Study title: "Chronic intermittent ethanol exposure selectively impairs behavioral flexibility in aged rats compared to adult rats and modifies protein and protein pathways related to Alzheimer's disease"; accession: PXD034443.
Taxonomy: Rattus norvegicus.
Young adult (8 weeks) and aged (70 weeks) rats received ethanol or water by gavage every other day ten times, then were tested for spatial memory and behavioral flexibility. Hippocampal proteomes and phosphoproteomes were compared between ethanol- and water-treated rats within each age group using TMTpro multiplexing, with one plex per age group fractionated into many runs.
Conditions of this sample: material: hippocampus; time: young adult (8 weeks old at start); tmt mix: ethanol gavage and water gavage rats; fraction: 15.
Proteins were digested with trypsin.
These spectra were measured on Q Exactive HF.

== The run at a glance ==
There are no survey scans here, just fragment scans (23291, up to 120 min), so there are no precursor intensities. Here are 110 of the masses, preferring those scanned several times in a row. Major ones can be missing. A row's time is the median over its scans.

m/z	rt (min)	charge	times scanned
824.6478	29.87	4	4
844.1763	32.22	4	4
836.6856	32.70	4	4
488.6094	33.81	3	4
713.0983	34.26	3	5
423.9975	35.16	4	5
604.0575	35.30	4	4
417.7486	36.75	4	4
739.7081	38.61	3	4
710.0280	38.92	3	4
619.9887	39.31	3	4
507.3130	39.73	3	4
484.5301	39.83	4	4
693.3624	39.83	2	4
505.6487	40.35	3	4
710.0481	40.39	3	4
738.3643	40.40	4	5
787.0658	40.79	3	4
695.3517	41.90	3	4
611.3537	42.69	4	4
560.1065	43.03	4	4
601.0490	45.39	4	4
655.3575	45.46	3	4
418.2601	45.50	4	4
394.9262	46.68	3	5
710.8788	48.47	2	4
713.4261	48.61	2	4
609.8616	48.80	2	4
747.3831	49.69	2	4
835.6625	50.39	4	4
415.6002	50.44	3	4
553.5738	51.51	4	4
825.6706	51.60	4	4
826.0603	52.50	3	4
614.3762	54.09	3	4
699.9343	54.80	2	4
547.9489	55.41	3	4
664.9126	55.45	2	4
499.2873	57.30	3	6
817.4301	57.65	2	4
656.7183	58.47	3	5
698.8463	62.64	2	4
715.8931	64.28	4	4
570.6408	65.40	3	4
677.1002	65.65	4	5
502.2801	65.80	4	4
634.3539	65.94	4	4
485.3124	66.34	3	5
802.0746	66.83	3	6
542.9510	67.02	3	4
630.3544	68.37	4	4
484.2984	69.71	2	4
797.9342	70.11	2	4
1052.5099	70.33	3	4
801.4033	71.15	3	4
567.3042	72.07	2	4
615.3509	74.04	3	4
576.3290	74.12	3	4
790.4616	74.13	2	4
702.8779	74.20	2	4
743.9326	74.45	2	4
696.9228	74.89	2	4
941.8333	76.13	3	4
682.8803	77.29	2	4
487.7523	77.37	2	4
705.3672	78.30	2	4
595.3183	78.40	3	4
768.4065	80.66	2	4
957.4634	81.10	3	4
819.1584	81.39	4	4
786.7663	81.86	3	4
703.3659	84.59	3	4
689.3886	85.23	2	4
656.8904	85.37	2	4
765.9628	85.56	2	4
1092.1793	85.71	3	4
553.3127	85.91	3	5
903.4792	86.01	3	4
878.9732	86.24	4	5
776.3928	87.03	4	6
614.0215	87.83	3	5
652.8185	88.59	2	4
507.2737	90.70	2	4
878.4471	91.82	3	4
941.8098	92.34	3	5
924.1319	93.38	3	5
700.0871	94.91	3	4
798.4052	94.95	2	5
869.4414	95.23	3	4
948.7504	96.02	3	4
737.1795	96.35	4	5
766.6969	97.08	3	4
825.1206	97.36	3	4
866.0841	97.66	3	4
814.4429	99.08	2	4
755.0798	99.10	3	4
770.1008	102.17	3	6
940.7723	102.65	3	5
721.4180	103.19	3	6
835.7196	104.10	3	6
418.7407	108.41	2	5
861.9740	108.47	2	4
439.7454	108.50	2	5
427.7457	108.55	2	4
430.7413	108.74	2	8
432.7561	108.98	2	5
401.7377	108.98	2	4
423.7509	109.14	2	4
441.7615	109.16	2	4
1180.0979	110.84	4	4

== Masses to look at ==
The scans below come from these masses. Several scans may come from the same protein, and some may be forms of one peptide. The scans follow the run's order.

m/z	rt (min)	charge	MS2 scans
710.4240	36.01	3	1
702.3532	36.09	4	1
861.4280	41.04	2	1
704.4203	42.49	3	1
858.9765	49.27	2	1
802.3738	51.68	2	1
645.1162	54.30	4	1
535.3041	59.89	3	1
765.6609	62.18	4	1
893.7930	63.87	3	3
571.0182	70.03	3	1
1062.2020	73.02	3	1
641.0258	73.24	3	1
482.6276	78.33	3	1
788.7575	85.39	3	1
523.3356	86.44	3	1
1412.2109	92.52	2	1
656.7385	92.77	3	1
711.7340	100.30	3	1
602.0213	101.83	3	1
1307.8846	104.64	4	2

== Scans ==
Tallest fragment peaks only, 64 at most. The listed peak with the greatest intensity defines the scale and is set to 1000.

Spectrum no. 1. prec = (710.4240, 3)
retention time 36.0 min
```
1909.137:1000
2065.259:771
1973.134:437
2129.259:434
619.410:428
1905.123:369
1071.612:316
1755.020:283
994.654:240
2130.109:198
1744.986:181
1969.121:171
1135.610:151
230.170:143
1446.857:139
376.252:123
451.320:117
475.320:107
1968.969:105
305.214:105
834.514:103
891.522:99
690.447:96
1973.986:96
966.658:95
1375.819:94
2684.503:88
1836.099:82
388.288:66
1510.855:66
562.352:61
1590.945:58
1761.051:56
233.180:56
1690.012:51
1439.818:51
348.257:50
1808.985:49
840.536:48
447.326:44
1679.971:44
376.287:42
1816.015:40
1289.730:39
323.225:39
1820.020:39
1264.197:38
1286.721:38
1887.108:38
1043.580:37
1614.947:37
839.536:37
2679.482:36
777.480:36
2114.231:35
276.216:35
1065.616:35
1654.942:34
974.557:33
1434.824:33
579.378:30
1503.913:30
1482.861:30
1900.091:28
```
Peak annotations: 305.214 [whole tag] | 348.257 [a_1] | 376.252 [b_1] | 447.326 [a_2] | 451.320 [y_1] | 475.320 [b_2] | 562.352 [b_3] | 619.410 [y_3] | 690.447 [y_4] | 777.480 [y_5] | 891.522 [y_7] | 966.658 [a_4] | 974.557 [y_8-CH4SO] | 994.654 [b_4] | 1071.612 [y_9-CH4SO] | 1135.610 [y_9] | 1375.819 [b_9-CH4SO] | 1439.818 [b_9] | 1446.857 [b_10-CH4SO] | 1482.861 [a_10] | 1503.913 [y_10-CH4SO] | 1510.855 [b_10] | 1590.945 [y_11-CH4SO] | 1614.947 [b_12-CH4SO] | 1654.942 [y_11] | 1690.012 [y_12-CH4SO] | 2129.259 [p]
Putative peptide: [TMTpro]-AVSK[TMTpro]PM[Oxidation]GGSAPAK[TMTpro]
Probability correct: 99%
Alternative assignments: -
Source protein: Cytoskeleton-associated protein 5 (Ckap5, A0A8I6ALB1)

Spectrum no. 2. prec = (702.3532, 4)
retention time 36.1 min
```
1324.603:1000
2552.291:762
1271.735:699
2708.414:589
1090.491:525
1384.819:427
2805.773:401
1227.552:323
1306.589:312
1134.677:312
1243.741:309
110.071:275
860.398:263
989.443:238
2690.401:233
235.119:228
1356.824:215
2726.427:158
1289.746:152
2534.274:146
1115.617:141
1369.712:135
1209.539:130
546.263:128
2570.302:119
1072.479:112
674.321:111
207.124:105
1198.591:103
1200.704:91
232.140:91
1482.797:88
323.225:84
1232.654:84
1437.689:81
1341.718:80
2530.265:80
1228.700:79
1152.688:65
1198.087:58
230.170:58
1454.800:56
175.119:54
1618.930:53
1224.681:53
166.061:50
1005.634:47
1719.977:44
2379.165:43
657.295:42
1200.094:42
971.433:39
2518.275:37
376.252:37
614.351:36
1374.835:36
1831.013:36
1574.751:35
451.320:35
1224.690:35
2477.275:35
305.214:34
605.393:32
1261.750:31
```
Peak annotations: 110.071 [Imm-H] | 175.119 [y_1] | 207.124 [internal PH-CO] | 232.140 [y_2] | 235.119 [internal PH] | 305.214 [whole tag] | 376.252 [b_1] | 546.263 [y_5] | 657.295 [y_6-NH3] | 674.321 [y_6] | 860.398 [y_7] | 971.433 [y_8-H2O] | 989.443 [y_8] | 1005.634 [b_5-H3PO4] | 1072.479 [y_9-H2O] | 1090.491 [y_9] | 1134.677 [b_6-H3PO4] | 1209.539 [y_10-H2O] | 1227.552 [y_10] | 1232.654 [b_6] | 1271.735 [b_7-H3PO4] | 1306.589 [y_11-H2O] | 1324.603 [y_11] | 1341.718 [a_7] | 1369.712 [b_7] | 1384.819 [b_8-H3PO4] | 1437.689 [y_12] | 1454.800 [a_8] | 1482.797 [b_8] | 1574.751 [y_13] | 1618.930 [b_10-H3PO4] | 1719.977 [b_11-H3PO4] | 2477.275 [b_17-H3PO4]
Putative peptide: [TMTpro]-AAGS[Phospho]K[TMTpro]EHLPHTEWQGQEGR
Probability correct: 90%
Alternative assignments: -
Source protein: SPARC-like protein 1 (Sparcl1, P24054)

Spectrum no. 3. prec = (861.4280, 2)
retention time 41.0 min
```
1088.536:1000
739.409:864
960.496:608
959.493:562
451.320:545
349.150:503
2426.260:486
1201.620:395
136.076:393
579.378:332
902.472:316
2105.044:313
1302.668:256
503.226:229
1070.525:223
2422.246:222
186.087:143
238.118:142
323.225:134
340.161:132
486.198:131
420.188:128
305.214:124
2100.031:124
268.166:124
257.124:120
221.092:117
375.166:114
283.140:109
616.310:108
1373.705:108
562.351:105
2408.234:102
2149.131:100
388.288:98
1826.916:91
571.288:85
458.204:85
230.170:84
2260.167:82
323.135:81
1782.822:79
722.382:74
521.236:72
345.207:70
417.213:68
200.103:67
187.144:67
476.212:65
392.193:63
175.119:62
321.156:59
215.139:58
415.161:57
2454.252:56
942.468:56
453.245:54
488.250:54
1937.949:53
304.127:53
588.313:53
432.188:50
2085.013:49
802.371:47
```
Peak annotations: 136.076 [Imm-Y] | 186.087 [internal GQ] | 187.144 [internal TI-CO] | 200.103 [internal QA] | 215.139 [internal TI] | 221.092 [b_2] | 257.124 [internal GQA] | 305.214 [whole tag] | 321.156 [a_3] | 349.150 [b_3] | 392.193 [a_4] | 420.188 [b_4] | 451.320 [y_1] | 503.226 [b_5-H2O] | 521.236 [b_5] | 562.351 [y_2-NH3] | 579.378 [y_2] | 616.310 [b_6-H2O] | 722.382 [y_3-NH3] | 739.409 [y_3] | 802.371 [b_8-H2O] | 902.472 [y_4] | 942.468 [y_5-NH3] | 959.493 [y_5] | 960.496 [y_5 isotope] | 1070.525 [y_6-H2O] | 1088.536 [y_6] | 1201.620 [y_7] | 1302.668 [y_8] | 1373.705 [y_9]
Putative peptide: YGQATIEGYC[Carbamidomethyl]QK[TMTpro]
Probability correct: 99%
Alternative assignments: -
Source protein: Phosphoacetylglucosamine mutase (Pgm3, A6I1U8)

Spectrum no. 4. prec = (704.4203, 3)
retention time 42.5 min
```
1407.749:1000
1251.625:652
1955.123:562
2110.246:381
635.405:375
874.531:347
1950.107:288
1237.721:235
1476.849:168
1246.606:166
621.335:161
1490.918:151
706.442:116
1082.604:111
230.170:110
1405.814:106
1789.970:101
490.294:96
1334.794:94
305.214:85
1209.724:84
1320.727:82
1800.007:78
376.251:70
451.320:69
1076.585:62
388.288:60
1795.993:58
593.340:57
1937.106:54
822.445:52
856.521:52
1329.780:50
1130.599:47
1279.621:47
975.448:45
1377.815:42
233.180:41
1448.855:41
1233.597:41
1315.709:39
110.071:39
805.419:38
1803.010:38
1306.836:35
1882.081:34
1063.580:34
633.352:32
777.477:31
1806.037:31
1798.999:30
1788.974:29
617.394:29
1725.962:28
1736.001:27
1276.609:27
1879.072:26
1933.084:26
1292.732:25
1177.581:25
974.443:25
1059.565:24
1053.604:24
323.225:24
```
Peak annotations: 305.214 [whole tag] | 376.251 [b_1] | 451.320 [y_1] | 490.294 [b_2] | 593.340 [a_3] | 617.394 [y_3-H2O] | 621.335 [b_3] | 635.405 [y_3] | 706.442 [y_4] | 777.477 [y_5] | 805.419 [b_5] | 856.521 [y_6-H2O] | 874.531 [y_6] | 1209.724 [a_6] | 1237.721 [b_6] | 1306.836 [y_7] | 1377.815 [a_8] | 1405.814 [b_8] | 1448.855 [a_9] | 1476.849 [b_9] | 1490.918 [y_9] | 1736.001 [y_11]
Putative peptide: [TMTpro]-ANMPSK[TMTpro]PAAPSK[TMTpro]
Probability correct: 99%
Alternative assignments: -
Source protein: Cytoskeleton-associated protein 5 (Ckap5, A0A8I6ALB1)

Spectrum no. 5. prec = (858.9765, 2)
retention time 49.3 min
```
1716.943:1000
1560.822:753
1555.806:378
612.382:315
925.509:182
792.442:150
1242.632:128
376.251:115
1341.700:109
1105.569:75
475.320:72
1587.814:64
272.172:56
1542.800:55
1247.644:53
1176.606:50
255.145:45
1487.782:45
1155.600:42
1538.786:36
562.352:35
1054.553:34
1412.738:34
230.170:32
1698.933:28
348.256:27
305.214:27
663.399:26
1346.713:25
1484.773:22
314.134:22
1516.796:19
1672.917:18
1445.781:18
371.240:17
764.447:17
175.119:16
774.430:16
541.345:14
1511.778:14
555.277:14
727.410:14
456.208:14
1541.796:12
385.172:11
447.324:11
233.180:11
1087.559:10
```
Peak annotations: 175.119 [y_1] | 255.145 [y_2-NH3] | 272.172 [y_2] | 305.214 [whole tag] | 314.134 [internal PTD] | 348.256 [a_1] | 371.240 [y_3] | 376.251 [b_1] | 385.172 [internal PTDA] | 447.324 [a_2] | 456.208 [internal PTDAA] | 475.320 [b_2] | 541.345 [y_5] | 555.277 [internal PTDAAV] | 562.352 [b_3] | 612.382 [y_6] | 663.399 [b_4] | 727.410 [y_7] | 764.447 [a_5] | 774.430 [b_5-H2O] | 792.442 [b_5] | 925.509 [y_9] | 1054.553 [y_10] | 1087.559 [b_8-H2O] | 1105.569 [b_8] | 1155.600 [y_11] | 1176.606 [b_9] | 1242.632 [y_12] | 1247.644 [b_10] | 1341.700 [y_13] | 1346.713 [b_11] | 1445.781 [b_12] | 1716.943 [p]
Putative peptide: [TMTpro]-AVSTEPTDAAVVPR
Probability correct: 99%
Alternative assignments: -
Source protein: SPARC-like protein 1 (Sparcl1, P24054)

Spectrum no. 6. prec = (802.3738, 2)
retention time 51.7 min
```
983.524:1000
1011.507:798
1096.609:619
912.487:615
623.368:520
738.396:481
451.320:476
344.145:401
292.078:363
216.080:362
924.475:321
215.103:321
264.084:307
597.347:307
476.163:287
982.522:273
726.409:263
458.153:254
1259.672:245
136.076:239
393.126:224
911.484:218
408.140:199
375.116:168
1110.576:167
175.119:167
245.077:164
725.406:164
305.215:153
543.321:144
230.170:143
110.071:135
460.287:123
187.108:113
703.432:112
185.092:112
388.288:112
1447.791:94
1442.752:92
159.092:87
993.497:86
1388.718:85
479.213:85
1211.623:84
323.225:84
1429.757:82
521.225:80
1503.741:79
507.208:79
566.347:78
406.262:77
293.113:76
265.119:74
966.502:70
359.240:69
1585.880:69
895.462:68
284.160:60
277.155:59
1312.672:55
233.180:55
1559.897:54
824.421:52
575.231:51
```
Peak annotations: 159.092 [Imm-W] | 264.084 [a_2] | 292.078 [b_2] | 305.215 [whole tag] | 375.116 [b_3-H2O] | 393.126 [b_3] | 451.320 [y_1] | 476.163 [b_4-H2O] | 566.347 [y_2] | 575.231 [b_5-H2O] | 623.368 [y_3] | 738.396 [y_4] | 924.475 [y_5] | 993.497 [y_6-H2O] | 1011.507 [y_6] | 1110.576 [y_7] | 1211.623 [y_8] | 1312.672 [y_9]
Putative peptide: C[Carbamidomethyl]MTTVSWDGDK[TMTpro]
Probability correct: 99%
Alternative assignments: -
Source protein: Retinol-binding protein 1 (Rbp1, P02696)

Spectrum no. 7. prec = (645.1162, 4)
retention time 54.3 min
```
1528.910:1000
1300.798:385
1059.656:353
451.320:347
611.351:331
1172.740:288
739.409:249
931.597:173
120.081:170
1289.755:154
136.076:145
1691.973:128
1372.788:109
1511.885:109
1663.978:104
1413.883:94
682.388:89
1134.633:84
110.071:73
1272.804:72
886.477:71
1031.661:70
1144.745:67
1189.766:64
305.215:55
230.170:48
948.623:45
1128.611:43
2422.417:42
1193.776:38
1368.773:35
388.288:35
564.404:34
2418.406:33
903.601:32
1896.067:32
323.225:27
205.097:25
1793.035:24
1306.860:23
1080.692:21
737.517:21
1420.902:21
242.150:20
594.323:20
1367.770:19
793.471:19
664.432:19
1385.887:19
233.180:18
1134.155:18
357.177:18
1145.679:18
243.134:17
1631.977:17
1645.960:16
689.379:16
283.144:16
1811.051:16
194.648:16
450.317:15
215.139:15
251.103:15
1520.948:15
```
Peak annotations: 110.071 [Imm-H] | 120.081 [Imm-F] | 136.076 [Imm-Y] | 205.097 [internal FG] | 242.150 [internal QL] | 305.215 [whole tag] | 357.177 [internal QLD] | 451.320 [y_1] | 594.323 [y_2-NH3] | 611.351 [y_2] | 682.388 [y_3] | 737.517 [b_1] | 739.409 [y_4] | 886.477 [y_5] | 903.601 [a_3] | 931.597 [b_3] | 1031.661 [a_4] | 1059.656 [b_4] | 1144.745 [a_5] | 1172.740 [b_5] | 1272.804 [a_6] | 1300.798 [b_6] | 1385.887 [a_7] | 1413.883 [b_7] | 1511.885 [b_8-NH3] | 1528.910 [b_8] | 1663.978 [a_9] | 1691.973 [b_9] | 1896.067 [b_11]
Putative peptide: [TMTpro]-K[TMTpro]GHQLQLDYFGAC[Carbamidomethyl]K[TMTpro]
Probability correct: 99%
Alternative assignments: -
Source protein: SPARC-like protein 1 (Sparcl1, P24054)

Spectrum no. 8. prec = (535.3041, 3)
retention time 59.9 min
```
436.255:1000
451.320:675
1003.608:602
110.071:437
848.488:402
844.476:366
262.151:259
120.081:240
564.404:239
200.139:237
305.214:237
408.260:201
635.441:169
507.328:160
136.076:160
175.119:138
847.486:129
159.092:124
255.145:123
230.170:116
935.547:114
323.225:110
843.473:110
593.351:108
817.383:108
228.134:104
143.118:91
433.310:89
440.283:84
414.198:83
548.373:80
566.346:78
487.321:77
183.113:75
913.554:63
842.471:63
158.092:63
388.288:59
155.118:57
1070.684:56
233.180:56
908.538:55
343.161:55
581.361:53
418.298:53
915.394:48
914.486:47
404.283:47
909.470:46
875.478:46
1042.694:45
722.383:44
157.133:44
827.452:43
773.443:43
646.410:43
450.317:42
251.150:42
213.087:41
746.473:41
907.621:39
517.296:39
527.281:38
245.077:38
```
Peak annotations: 200.139 [a_2] | 228.134 [b_2] | 305.214 [whole tag] | 343.161 [b_3] | 414.198 [b_4] | 433.310 [y_1-H2O] | 451.320 [y_1] | 527.281 [b_5] | 564.404 [y_2] | 635.441 [y_3] | 746.473 [y_4-NH3]
Putative peptide: NLDALENAQAIK[TMTpro]
Probability correct: 99%
Alternative assignments: -
Source protein: NLR family member X1 (Nlrx1, Q5FVQ8)

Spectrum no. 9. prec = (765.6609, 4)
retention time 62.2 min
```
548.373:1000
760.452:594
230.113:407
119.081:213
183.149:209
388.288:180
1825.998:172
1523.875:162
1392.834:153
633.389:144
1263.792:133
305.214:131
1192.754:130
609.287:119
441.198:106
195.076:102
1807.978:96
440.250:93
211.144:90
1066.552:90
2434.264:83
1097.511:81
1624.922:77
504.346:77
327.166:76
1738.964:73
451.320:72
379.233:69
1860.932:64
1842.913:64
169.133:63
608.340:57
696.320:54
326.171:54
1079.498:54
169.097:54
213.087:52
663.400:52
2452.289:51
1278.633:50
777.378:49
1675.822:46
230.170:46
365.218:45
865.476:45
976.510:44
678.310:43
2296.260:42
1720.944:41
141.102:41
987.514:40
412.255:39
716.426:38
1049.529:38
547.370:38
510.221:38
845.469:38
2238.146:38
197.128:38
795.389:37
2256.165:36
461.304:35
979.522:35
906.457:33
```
Peak annotations: 141.102 [internal PA-CO] | 169.097 [internal PA] | 169.133 [internal PV-CO] | 183.149 [internal PI-CO] | 197.128 [internal PV] | 211.144 [internal PI] | 213.087 [b_2-NH3] | 230.113 [b_2] | 305.214 [whole tag] | 326.171 [internal PVE] | 327.166 [b_3] | 365.218 [internal PAPV] | 379.233 [internal PIPA] | 412.255 [a_4] | 440.250 [b_4] | 441.198 [internal PVED] | 451.320 [y_1] | 504.346 [internal AK[TMTpro]] | 548.373 [y_2] | 608.340 [b_6] | 609.287 [internal PAPVED] | 633.389 [internal EAK[TMTpro]] | 663.400 [y_3] | 716.426 [internal AK[TMTpro]PD] | 760.452 [y_4] | 1192.754 [y_5] | 1263.792 [y_6] | 1392.834 [y_7] | 1523.875 [y_8] | 1624.922 [y_9] | 1720.944 [y_10-H2O] | 1738.964 [y_10] | 1807.978 [y_11-H2O] | 1825.998 [y_11] | 2238.146 [y_15-H2O] | 2256.165 [y_15] | 2434.264 [y_17-H2O] | 2452.289 [y_17]
Putative peptide: TQPIPAPVEDSVSNTMEAK[TMTpro]PDPK[TMTpro]
Probability correct: 99%
Alternative assignments: -
Source protein: Cytoskeleton-associated protein 5 (Ckap5, A0A8I6ALB1)

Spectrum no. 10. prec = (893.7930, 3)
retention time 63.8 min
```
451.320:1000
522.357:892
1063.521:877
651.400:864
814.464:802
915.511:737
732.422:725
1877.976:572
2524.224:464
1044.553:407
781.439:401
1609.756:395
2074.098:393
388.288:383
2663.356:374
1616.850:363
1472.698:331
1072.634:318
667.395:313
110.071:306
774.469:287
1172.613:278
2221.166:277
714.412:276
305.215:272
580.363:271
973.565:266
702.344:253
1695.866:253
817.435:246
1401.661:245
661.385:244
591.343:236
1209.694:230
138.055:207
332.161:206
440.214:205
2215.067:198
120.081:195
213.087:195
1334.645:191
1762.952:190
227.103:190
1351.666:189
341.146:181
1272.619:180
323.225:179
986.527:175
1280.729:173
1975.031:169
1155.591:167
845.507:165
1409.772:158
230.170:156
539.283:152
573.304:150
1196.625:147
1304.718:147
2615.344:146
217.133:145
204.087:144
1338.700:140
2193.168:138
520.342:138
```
Peak annotations: 120.081 [Imm-F] | 305.215 [whole tag] | 332.161 [internal PFS] | 451.320 [y_1] | 522.357 [y_2] | 573.304 [internal PFSLQ] | 651.400 [y_3] | 702.344 [internal PFSLQE] | 732.422 [internal PDSK[TMTpro]] | 814.464 [y_4] | 915.511 [y_5] | 1044.553 [y_6] | 1063.521 [b_7] | 1155.591 [y_7-NH3] | 1172.613 [y_7] | 1616.850 [y_11]
Putative peptide: DTDPDSK[TMTpro]PFSLQETYEAK[TMTpro]
Probability correct: 90%
Alternative assignments: -
Source protein: Septin-11 (Septin11, B3GNI6)

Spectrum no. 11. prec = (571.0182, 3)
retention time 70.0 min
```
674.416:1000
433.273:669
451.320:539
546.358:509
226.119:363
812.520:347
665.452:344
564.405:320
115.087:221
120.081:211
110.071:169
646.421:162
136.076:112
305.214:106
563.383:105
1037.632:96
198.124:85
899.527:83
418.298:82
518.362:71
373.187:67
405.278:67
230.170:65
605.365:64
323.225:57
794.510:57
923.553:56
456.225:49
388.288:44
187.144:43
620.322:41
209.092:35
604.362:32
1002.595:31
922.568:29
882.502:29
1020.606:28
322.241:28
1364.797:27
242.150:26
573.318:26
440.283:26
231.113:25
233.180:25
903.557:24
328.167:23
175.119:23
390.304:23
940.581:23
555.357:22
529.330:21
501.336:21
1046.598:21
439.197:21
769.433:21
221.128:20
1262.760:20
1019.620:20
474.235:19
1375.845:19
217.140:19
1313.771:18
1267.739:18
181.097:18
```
Peak annotations: 120.081 [Imm-F] | 198.124 [internal QP-CO] | 226.119 [internal QP] | 242.150 [internal LQ] | 305.214 [whole tag] | 373.187 [internal PQF] | 405.278 [a_1] | 433.273 [b_1] | 451.320 [y_1] | 474.235 [internal PQFT] | 518.362 [a_2] | 529.330 [b_2-NH3] | 546.358 [b_2] | 564.405 [y_2] | 646.421 [a_3] | 665.452 [y_3] | 674.416 [b_3] | 794.510 [y_4-H2O] | 812.520 [y_4] | 882.502 [b_5-NH3] | 899.527 [b_5] | 922.568 [y_5-H2O] | 923.553 [y_5-NH3] | 940.581 [y_5] | 1019.620 [y_6-H2O] | 1020.606 [y_6-NH3] | 1037.632 [y_6] | 1046.598 [b_6]
Putative peptide: [TMTpro]-QLQPQFTLK[TMTpro]
Probability correct: 99%
Alternative assignments: -
Source protein: Vang-like protein 2 (Vangl2, P84889)

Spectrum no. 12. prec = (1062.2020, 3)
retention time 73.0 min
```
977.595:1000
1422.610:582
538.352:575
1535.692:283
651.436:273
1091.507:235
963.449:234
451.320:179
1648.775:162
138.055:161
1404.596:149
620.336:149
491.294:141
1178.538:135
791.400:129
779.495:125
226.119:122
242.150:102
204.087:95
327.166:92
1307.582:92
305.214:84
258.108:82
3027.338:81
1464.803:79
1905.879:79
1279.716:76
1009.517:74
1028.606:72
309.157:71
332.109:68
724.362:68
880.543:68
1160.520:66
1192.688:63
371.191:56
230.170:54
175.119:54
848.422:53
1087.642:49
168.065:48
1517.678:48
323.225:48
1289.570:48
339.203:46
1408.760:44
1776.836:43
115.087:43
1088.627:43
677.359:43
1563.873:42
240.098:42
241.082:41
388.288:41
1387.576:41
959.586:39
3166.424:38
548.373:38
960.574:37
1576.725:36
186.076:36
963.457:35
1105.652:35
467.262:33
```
Peak annotations: 226.119 [internal QP] | 240.098 [internal QE-H2O] | 242.150 [internal LQ] | 258.108 [internal QE] | 305.214 [whole tag] | 309.157 [internal QPT-H2O] | 327.166 [internal QPT] | 332.109 [internal SED] | 371.191 [internal LQE] | 451.320 [y_1] | 491.294 [b_1] | 538.352 [y_2] | 620.336 [b_2] | 651.436 [y_3] | 677.359 [b_3] | 779.495 [y_4] | 791.400 [b_4] | 848.422 [b_5] | 880.543 [y_5] | 959.586 [y_6-H2O] | 960.574 [y_6-NH3] | 963.449 [b_6] | 977.595 [y_6] | 1087.642 [y_7-H2O] | 1088.627 [y_7-NH3] | 1091.507 [b_7] | 1105.652 [y_7] | 1160.520 [b_8-H2O] | 1178.538 [b_8] | 1192.688 [y_8] | 1279.716 [y_9] | 1289.570 [b_9-H2O] | 1307.582 [b_9] | 1404.596 [b_10-H2O] | 1408.760 [y_10] | 1422.610 [b_10] | 1517.678 [b_11-H2O] | 1535.692 [b_11] | 1648.775 [b_12] | 1776.836 [b_13] | 1905.879 [b_14]
Putative peptide: [TMTpro]-WEGNGDQSEDILQESSQPTQISK[TMTpro]
Probability correct: 99%
Alternative assignments: -
Source protein: SPARC-like protein 1 (Sparcl1, P24054)

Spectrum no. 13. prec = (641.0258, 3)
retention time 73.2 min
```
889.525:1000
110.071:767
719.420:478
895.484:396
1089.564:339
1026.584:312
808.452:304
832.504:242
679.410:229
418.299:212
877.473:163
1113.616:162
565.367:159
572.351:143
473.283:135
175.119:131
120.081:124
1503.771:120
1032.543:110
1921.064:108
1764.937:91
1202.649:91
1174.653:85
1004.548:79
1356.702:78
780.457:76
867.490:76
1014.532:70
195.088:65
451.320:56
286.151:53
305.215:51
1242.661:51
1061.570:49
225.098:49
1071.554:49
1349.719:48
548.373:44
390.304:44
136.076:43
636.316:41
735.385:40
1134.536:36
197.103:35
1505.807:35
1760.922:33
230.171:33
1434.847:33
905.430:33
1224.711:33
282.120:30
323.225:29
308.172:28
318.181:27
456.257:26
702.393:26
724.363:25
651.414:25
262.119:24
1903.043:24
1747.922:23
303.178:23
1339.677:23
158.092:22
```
Peak annotations: 110.071 [Imm-H] | 120.081 [Imm-F] | 158.092 [y_1-NH3] | 175.119 [y_1] | 195.088 [internal HG] | 197.103 [internal SH-CO] | 225.098 [internal SH] | 262.119 [internal FN] | 282.120 [internal SHG] | 286.151 [y_2-NH3] | 303.178 [y_2] | 305.215 [whole tag] | 308.172 [internal HGI] | 318.181 [internal GIF] | 390.304 [a_1] | 418.299 [b_1] | 456.257 [y_4-NH3] | 473.283 [y_4] | 565.367 [b_2] | 572.351 [y_5] | 651.414 [a_3] | 679.410 [b_3] | 702.393 [y_6-NH3] | 719.420 [y_6] | 780.457 [a_4] | 808.452 [b_4] | 832.504 [y_7] | 867.490 [a_5] | 877.473 [b_5-H2O] | 889.525 [y_8] | 895.484 [b_5] | 1004.548 [a_6] | 1014.532 [b_6-H2O] | 1026.584 [y_9] | 1032.543 [b_6] | 1061.570 [a_7] | 1071.554 [b_7-H2O] | 1089.564 [b_7] | 1113.616 [y_10] | 1174.653 [a_8] | 1202.649 [b_8] | 1242.661 [y_11] | 1339.677 [y_12-NH3] | 1349.719 [b_9] | 1356.702 [y_12] | 1503.771 [y_13] | 1505.807 [b_11] | 1921.064 [p]
Putative peptide: [TMTpro]-LFNESHGIFVGLQR
Probability correct: 99%
Alternative assignments: -
Source protein: Nuclear pore complex protein Nup85 (Nup85, Q4QQS8)

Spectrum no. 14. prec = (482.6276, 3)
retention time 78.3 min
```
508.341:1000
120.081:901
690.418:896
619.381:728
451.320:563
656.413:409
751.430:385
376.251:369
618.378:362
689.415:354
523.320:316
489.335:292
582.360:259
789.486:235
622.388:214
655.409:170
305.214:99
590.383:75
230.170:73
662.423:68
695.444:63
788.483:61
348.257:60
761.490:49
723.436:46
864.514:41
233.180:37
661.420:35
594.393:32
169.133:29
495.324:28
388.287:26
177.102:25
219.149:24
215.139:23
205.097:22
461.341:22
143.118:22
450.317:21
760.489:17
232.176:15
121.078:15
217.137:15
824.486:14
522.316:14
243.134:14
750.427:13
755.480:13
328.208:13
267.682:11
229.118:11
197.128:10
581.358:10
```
Peak annotations: 120.081 [Imm-F] | 305.214 [whole tag] | 348.257 [a_1] | 376.251 [b_1] | 451.320 [y_1] | 495.324 [a_2] | 523.320 [b_2] | 582.360 [y_2] | 594.393 [a_3] | 622.388 [b_3] | 695.444 [y_3] | 723.436 [p^2+] | 751.430 [b_4] | 824.486 [y_4] | 864.514 [b_5]
Putative peptide: [TMTpro]-AFVELMK[TMTpro]
Probability correct: 99%
Alternative assignments: -
Source protein: Phosphoacetylglucosamine mutase (Pgm3, A6I1U8)
Another precursor seems to contribute: [TMTpro]-ALEAVFGK[TMTpro] [z=3] - 489.335 [b_2] | 508.341 [y_2] | 618.378 [b_3] | 655.409 [y_3] | 689.415 [b_4] | 788.483 [b_5]

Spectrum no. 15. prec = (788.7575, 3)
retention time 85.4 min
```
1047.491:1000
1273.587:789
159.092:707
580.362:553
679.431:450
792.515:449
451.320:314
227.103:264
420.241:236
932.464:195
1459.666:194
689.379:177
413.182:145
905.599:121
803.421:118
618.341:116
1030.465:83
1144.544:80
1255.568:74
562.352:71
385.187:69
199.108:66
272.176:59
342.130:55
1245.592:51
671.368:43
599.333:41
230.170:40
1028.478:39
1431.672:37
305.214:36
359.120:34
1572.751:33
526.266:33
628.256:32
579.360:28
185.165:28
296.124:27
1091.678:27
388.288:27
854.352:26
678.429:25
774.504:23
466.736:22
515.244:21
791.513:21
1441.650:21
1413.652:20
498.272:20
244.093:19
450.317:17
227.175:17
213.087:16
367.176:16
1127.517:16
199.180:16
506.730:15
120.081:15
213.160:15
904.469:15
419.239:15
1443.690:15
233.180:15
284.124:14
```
Peak annotations: 159.092 [Imm-W] | 185.165 [internal LV-CO] | 199.108 [internal PT] | 199.180 [internal IL-CO] | 213.087 [internal DP] | 213.160 [internal LV] | 227.103 [internal PE] | 227.175 [internal IL] | 244.093 [internal NE] | 305.214 [whole tag] | 342.130 [internal EDP] | 359.120 [internal NED] | 413.182 [internal PEW] | 420.241 [b_1] | 451.320 [y_1] | 526.266 [internal PEWI] | 562.352 [y_2-H2O] | 580.362 [y_2] | 618.341 [b_3] | 628.256 [internal PTANED] | 671.368 [b_4-H2O] | 679.431 [y_3] | 689.379 [b_4] | 774.504 [y_4-H2O] | 792.515 [y_4] | 803.421 [b_5] | 904.469 [a_6] | 905.599 [y_5] | 932.464 [b_6] | 1030.465 [b_7-NH3] | 1047.491 [b_7] | 1091.678 [y_6] | 1127.517 [b_8-NH3] | 1144.544 [b_8] | 1245.592 [a_9] | 1255.568 [b_9-H2O] | 1273.587 [b_9] | 1431.672 [a_10] | 1441.650 [b_10-H2O] | 1459.666 [b_10] | 1572.751 [b_11]
Putative peptide: [TMTpro]-DPTANEDPEWILVEK[TMTpro]
Probability correct: 99%
Alternative assignments: -
Source protein: Reticulocalbin-2 (Rcn2, Q62703)

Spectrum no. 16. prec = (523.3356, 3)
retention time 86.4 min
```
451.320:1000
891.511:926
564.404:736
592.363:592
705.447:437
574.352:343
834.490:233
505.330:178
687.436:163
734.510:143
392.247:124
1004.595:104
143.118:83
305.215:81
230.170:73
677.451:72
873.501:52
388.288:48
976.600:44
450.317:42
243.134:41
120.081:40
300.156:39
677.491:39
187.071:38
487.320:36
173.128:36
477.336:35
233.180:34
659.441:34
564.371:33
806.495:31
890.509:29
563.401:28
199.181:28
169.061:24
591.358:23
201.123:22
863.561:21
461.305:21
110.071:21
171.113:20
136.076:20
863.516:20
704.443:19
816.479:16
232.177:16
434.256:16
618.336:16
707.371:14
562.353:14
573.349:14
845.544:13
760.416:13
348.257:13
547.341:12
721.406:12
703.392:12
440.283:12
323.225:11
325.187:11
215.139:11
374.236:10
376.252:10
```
Peak annotations: 143.118 [internal GL-CO] | 169.061 [internal EG-H2O] | 171.113 [internal GL] | 173.128 [internal IS-CO] | 187.071 [internal EG] | 201.123 [internal IS] | 215.139 [internal LE-CO] | 243.134 [internal LE] | 300.156 [internal LEG] | 305.215 [whole tag] | 392.247 [b_1] | 451.320 [y_1] | 477.336 [a_2] | 487.320 [b_2-H2O] | 505.330 [b_2] | 564.371 [a_3] | 564.404 [y_2] | 574.352 [b_3-H2O] | 592.363 [b_3] | 677.451 [a_4] | 677.491 [y_3] | 687.436 [b_4-H2O] | 705.447 [b_4] | 734.510 [y_4] | 806.495 [a_5] | 816.479 [b_5-H2O] | 834.490 [b_5] | 845.544 [y_5-H2O] | 863.516 [a_6] | 873.501 [b_6-H2O] | 891.511 [b_6] | 976.600 [a_7] | 1004.595 [b_7]
Putative peptide: [TMTpro]-SISLEGLLK[TMTpro]
Probability correct: 99%
Alternative assignments: -
Source protein: Tachykinin-3 (Tac3, P08435)

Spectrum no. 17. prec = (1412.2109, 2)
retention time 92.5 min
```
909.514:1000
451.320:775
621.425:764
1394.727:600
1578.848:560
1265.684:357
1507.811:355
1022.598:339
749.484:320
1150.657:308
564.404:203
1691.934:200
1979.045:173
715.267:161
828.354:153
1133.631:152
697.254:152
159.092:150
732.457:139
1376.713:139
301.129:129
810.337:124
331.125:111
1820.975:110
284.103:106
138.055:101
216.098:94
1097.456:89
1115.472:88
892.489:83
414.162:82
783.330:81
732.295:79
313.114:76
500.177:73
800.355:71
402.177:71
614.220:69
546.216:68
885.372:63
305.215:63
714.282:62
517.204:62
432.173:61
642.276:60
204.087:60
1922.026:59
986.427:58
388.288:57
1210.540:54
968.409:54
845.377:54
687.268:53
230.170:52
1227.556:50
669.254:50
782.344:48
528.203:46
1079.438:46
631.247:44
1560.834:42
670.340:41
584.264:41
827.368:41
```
Peak annotations: 159.092 [Imm-W] | 216.098 [internal NT] | 284.103 [b_2-NH3] | 301.129 [b_2] | 305.215 [whole tag] | 313.114 [internal NTD-H2O] | 331.125 [internal NTD] | 402.177 [b_3] | 432.173 [internal TDNT] | 451.320 [y_1] | 500.177 [b_4-NH3] | 517.204 [b_4] | 564.404 [y_2] | 614.220 [b_5-NH3] | 621.425 [y_3] | 631.247 [b_5] | 714.282 [b_6-H2O] | 715.267 [b_6-NH3] | 732.295 [b_6] | 732.457 [y_4-NH3] | 749.484 [y_4] | 827.368 [b_7-H2O] | 828.354 [b_7-NH3] | 845.377 [b_7] | 885.372 [b_8-NH3] | 892.489 [y_5-NH3] | 909.514 [y_5] | 986.427 [b_9-NH3] | 1022.598 [y_6] | 1115.472 [b_10-NH3] | 1133.631 [y_7-NH3] | 1150.657 [y_7] | 1227.556 [b_11-H2O] | 1265.684 [y_8] | 1376.713 [y_9-H2O] | 1394.727 [y_9] | 1507.811 [y_10] | 1560.834 [y_11-H2O] | 1578.848 [y_11] | 1691.934 [y_12] | 1820.975 [y_13] | 1922.026 [y_14] | 1979.045 [y_15]
Putative peptide: WNTDNTLGTEIAIEDQIC[Carbamidomethyl]QGLK[TMTpro]
Probability correct: 99%
Alternative assignments: -
Source protein: Non-selective voltage-gated ion channel VDAC2 (Vdac2, P81155)

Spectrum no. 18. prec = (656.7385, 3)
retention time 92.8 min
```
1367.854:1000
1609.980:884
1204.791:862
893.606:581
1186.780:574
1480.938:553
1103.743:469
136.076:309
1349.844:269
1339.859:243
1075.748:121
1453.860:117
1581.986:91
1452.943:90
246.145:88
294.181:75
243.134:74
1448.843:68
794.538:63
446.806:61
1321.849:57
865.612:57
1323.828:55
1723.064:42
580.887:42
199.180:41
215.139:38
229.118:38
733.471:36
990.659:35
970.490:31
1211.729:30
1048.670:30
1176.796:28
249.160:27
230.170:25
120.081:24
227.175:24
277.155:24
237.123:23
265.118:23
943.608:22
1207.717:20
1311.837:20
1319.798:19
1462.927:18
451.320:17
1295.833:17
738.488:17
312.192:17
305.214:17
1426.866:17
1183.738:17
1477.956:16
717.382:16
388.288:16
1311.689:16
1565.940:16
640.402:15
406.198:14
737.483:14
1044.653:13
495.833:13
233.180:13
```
Peak annotations: 136.076 [Imm-Y] | 199.180 [internal LL-CO] | 215.139 [internal IT] | 227.175 [internal LL] | 229.118 [y_2-NH3] | 237.123 [internal TY-CO] | 243.134 [internal LE] | 246.145 [y_2] | 249.160 [internal YL-CO] | 265.118 [internal TY] | 277.155 [internal YL] | 294.181 [internal PIT-H2O] | 305.214 [whole tag] | 312.192 [internal PIT] | 406.198 [internal YLE] | 495.833 [b_4^2+] | 717.382 [internal PITYLE] | 794.538 [b_2] | 865.612 [a_3] | 893.606 [b_3] | 990.659 [b_4] | 1075.748 [a_5] | 1103.743 [b_5] | 1176.796 [a_6] | 1186.780 [b_6-H2O] | 1204.791 [b_6] | 1339.859 [a_7] | 1349.844 [b_7-H2O] | 1367.854 [b_7] | 1452.943 [a_8] | 1462.927 [b_8-H2O] | 1480.938 [b_8] | 1581.986 [a_9] | 1609.980 [b_9] | 1723.064 [b_10]
Putative peptide: [TMTpro]-GK[TMTpro]VPITYLELLN
Probability correct: 99%
Alternative assignments: -
Source protein: Endophilin-B1 (Sh3glb1, Q6AYE2)

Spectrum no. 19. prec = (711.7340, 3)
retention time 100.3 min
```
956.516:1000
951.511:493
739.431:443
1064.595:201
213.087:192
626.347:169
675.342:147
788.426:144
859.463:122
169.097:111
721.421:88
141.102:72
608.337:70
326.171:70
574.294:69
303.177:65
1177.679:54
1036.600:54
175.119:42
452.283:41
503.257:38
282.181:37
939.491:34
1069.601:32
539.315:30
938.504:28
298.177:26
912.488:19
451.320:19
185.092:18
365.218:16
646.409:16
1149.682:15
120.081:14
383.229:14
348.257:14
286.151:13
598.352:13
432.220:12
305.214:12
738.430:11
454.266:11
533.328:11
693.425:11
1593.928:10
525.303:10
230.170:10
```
Peak annotations: 120.081 [Imm-F] | 141.102 [internal PA-CO] | 169.097 [internal PA] | 175.119 [y_1] | 185.092 [internal PD-CO] | 213.087 [internal PD] | 282.181 [internal IPA] | 286.151 [y_2-NH3] | 298.177 [internal SLP] | 303.177 [y_2] | 305.214 [whole tag] | 326.171 [internal LPD] | 383.229 [internal PALT] | 432.220 [y_3] | 452.283 [b_1] | 454.266 [internal PALTA] | 503.257 [y_4] | 525.303 [internal PALTAA] | 539.315 [b_2] | 574.294 [y_5] | 598.352 [a_3] | 608.337 [b_3-H2O] | 626.347 [b_3] | 675.342 [y_6] | 721.421 [b_4-H2O] | 739.431 [b_4] | 788.426 [y_7] | 859.463 [y_8] | 938.504 [y_9-H2O] | 939.491 [y_9-NH3] | 951.511 [b_6] | 956.516 [y_9] | 1036.600 [a_7] | 1064.595 [b_7] | 1069.601 [y_10] | 1149.682 [a_8] | 1177.679 [b_8]
Putative peptide: [TMTpro]-FSSLPDLIPALTAAEQR
Probability correct: 99%
Alternative assignments: -
Source protein: Protein phosphatase 4, regulatory subunit 4 (Ppp4r4, A0A8I6ADF5)

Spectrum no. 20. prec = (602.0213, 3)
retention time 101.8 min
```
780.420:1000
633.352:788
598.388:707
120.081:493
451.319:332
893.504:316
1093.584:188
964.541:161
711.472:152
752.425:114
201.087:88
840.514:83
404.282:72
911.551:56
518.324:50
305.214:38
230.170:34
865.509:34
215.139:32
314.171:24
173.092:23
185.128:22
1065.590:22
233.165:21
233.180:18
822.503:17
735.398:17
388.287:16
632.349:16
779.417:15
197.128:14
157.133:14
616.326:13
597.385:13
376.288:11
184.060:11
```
Peak annotations: 120.081 [Imm-F] | 157.133 [internal LA-CO] | 173.092 [internal AE-CO] | 185.128 [internal LA] | 201.087 [internal AE] | 305.214 [whole tag] | 314.171 [internal LAE] | 376.288 [a_1] | 404.282 [b_1] | 451.319 [y_1] | 518.324 [b_2] | 598.388 [y_2] | 616.326 [b_3-NH3] | 633.352 [b_3] | 711.472 [y_3] | 752.425 [a_4] | 780.420 [b_4] | 822.503 [y_4-H2O] | 840.514 [y_4] | 865.509 [a_5] | 893.504 [b_5] | 911.551 [y_5] | 964.541 [b_6] | 1065.590 [a_7] | 1093.584 [b_7]
Putative peptide: [TMTpro]-VNDFLAEIFK[TMTpro]
Probability correct: 99%
Alternative assignments: -
Source protein: Cytoskeleton-associated protein 5 (Ckap5, A0A8I6ALB1)

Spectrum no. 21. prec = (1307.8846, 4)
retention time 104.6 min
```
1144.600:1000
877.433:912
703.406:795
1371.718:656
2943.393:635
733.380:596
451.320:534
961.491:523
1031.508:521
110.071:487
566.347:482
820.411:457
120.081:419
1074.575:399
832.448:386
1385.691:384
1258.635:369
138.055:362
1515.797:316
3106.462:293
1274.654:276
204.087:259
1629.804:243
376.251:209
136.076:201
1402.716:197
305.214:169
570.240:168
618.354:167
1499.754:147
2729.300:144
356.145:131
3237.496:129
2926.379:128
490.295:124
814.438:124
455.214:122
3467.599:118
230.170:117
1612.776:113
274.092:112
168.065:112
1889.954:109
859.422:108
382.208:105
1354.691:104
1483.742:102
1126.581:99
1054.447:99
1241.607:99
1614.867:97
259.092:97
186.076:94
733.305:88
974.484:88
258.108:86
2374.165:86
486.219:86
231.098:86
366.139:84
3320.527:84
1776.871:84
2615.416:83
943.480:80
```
Peak annotations: 110.071 [Imm-H] | 120.081 [Imm-F] | 136.076 [Imm-Y] | 231.098 [internal TE] | 258.108 [internal QE] | 259.092 [internal EE] | 305.214 [whole tag] | 356.145 [internal PEE] | 376.251 [b_1] | 382.208 [internal PGLN] | 451.320 [y_1] | 455.214 [internal PEEV] | 486.219 [internal NLEE] | 490.295 [b_2] | 566.347 [y_2] | 570.240 [internal PEEVD] | 618.354 [b_3] | 703.406 [y_3] | 733.305 [internal PEEVDY] | 733.380 [b_4] | 814.438 [y_4-H2O] | 820.411 [b_5] | 832.448 [y_4] | 859.422 [b_6-H2O] | 877.433 [b_6] | 943.480 [y_5-H2O] | 961.491 [y_5] | 974.484 [b_7] | 1031.508 [b_8] | 1074.575 [y_6] | 1126.581 [b_9-H2O] | 1144.600 [b_9] | 1241.607 [b_10-NH3] | 1258.635 [b_10] | 1274.654 [y_8] | 1354.691 [b_11-NH3] | 1371.718 [b_11] | 1385.691 [y_9-NH3] | 1402.716 [y_9] | 1483.742 [b_12-NH3] | 1515.797 [y_10] | 1612.776 [b_13-NH3] | 1614.867 [y_11] | 1629.804 [b_13] | 1776.871 [b_14] | 1889.954 [b_15] | 2374.165 [b_19] | 2729.300 [b_22] | 2926.379 [b_24-NH3] | 2943.393 [b_24] | 3106.462 [b_25] | 3237.496 [b_26] | 3320.527 [b_27-H2O] | 3467.599 [b_28]
Putative peptide: [TMTpro]-ANQDSGPGLNLEEFIAFEHPEEVDYMTEFVIQEALEEHDK[TMTpro]
Probability correct: 99%
Alternative assignments: -
Source protein: Reticulocalbin-2 (Rcn2, Q62703)

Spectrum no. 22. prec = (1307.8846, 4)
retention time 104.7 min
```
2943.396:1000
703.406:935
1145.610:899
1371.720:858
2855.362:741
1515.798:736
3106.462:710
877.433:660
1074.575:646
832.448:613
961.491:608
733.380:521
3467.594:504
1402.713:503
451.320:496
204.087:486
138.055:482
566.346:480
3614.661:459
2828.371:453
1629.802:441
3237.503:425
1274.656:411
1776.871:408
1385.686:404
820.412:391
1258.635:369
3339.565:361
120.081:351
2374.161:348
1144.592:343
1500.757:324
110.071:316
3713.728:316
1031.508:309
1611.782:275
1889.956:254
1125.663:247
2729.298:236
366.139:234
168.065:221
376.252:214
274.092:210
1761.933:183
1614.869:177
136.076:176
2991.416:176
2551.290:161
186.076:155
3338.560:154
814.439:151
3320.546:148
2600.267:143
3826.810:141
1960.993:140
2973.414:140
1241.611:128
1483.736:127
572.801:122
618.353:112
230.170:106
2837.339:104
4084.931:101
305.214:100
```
The same precursor as scan 21 and at about the same time. Shared peaks include scan 21's y_3, y_4, y_5, y_6, y_8, y_9, y_10 and y_11.
Peak annotations: 110.071 [Imm-H] | 120.081 [Imm-F] | 136.076 [Imm-Y] | 305.214 [whole tag] | 376.252 [b_1] | 451.320 [y_1] | 566.346 [y_2] | 618.353 [b_3] | 703.406 [y_3] | 733.380 [b_4] | 814.439 [y_4-H2O] | 820.412 [b_5] | 832.448 [y_4] | 877.433 [b_6] | 961.491 [y_5] | 1031.508 [b_8] | 1074.575 [y_6] | 1144.592 [b_9] | 1145.610 [y_7] | 1241.611 [b_10-NH3] | 1258.635 [b_10] | 1274.656 [y_8] | 1371.720 [b_11] | 1385.686 [y_9-NH3] | 1402.713 [y_9] | 1483.736 [b_12-NH3] | 1500.757 [b_12] | 1515.798 [y_10] | 1611.782 [b_13-H2O] | 1614.869 [y_11] | 1629.802 [b_13] | 1761.933 [y_12] | 1776.871 [b_14] | 1889.956 [b_15] | 1960.993 [b_16] | 2374.161 [b_19] | 2600.267 [b_21] | 2729.298 [b_22] | 2828.371 [b_23] | 2837.339 [y_21-H2O] | 2855.362 [y_21] | 2943.396 [b_24] | 3106.462 [b_25] | 3237.503 [b_26] | 3320.546 [b_27-H2O] | 3338.560 [b_27] | 3339.565 [y_25] | 3467.594 [b_28] | 3614.661 [b_29] | 3713.728 [b_30] | 3826.810 [b_31] | 4084.931 [y_31]
Putative peptide: [TMTpro]-ANQDSGPGLNLEEFIAFEHPEEVDYMTEFVIQEALEEHDK[TMTpro]
Probability correct: 99%
Alternative assignments: -
Source protein: Reticulocalbin-2 (Rcn2, Q62703)

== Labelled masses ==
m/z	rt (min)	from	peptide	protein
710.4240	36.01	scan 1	[TMTpro]-AVSK[TMTpro]PM[Oxidation]GGSAPAK[TMTpro]	Ckap5
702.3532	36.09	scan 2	[TMTpro]-AAGS[Phospho]K[TMTpro]EHLPHTEWQGQEGR	Sparcl1
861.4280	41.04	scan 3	YGQATIEGYC[Carbamidomethyl]QK[TMTpro]	Pgm3
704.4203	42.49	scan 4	[TMTpro]-ANMPSK[TMTpro]PAAPSK[TMTpro]	Ckap5
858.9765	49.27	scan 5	[TMTpro]-AVSTEPTDAAVVPR	Sparcl1
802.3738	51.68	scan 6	C[Carbamidomethyl]MTTVSWDGDK[TMTpro]	Rbp1
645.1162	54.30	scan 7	[TMTpro]-K[TMTpro]GHQLQLDYFGAC[Carbamidomethyl]K[TMTpro]	Sparcl1
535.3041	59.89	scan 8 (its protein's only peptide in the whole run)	NLDALENAQAIK[TMTpro]	Nlrx1 (rests on one peptide)
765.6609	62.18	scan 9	TQPIPAPVEDSVSNTMEAK[TMTpro]PDPK[TMTpro]	Ckap5
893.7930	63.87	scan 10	DTDPDSK[TMTpro]PFSLQETYEAK[TMTpro]	Septin11
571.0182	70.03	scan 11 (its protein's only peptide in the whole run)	[TMTpro]-QLQPQFTLK[TMTpro]	Vangl2 (rests on one peptide)
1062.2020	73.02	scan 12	[TMTpro]-WEGNGDQSEDILQESSQPTQISK[TMTpro]	Sparcl1
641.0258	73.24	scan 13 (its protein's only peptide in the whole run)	[TMTpro]-LFNESHGIFVGLQR	Nup85 (rests on one peptide)
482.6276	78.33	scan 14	[TMTpro]-AFVELMK[TMTpro]	Pgm3
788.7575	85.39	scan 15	[TMTpro]-DPTANEDPEWILVEK[TMTpro]	Rcn2
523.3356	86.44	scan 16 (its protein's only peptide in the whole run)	[TMTpro]-SISLEGLLK[TMTpro]	Tac3 (rests on one peptide)
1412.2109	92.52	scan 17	WNTDNTLGTEIAIEDQIC[Carbamidomethyl]QGLK[TMTpro]	Vdac2
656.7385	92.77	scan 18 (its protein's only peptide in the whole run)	[TMTpro]-GK[TMTpro]VPITYLELLN	Sh3glb1 (rests on one peptide)
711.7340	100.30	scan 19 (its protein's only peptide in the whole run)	[TMTpro]-FSSLPDLIPALTAAEQR	Ppp4r4 (rests on one peptide)
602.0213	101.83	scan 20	[TMTpro]-VNDFLAEIFK[TMTpro]	Ckap5
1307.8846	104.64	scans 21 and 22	[TMTpro]-ANQDSGPGLNLEEFIAFEHPEEVDYMTEFVIQEALEEHDK[TMTpro]	Rcn2

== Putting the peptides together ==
- Scans 1, 4, 9 and 20: 4 peptides of Cytoskeleton-associated protein 5 (Ckap5, A0A8I6ALB1). These scans cover residues 1078-1125 and 1837-1846 of its 2040 residues.
- Scans 2, 5, 7 and 12: 4 peptides of SPARC-like protein 1 (Sparcl1, P24054). These scans cover residues 221-243, 267-285, 302-315 and 467-480 of its 634 residues.
- Scans 3 and 14: 2 peptides of Phosphoacetylglucosamine mutase (Pgm3, A6I1U8). These scans cover residues 175-186 and 190-196 of its 552 residues.
- Scans 15, 21 and 22: 2 peptides of Reticulocalbin-2 (Rcn2, Q62703). These scans cover residues 164-203 and 221-235 of its 320 residues.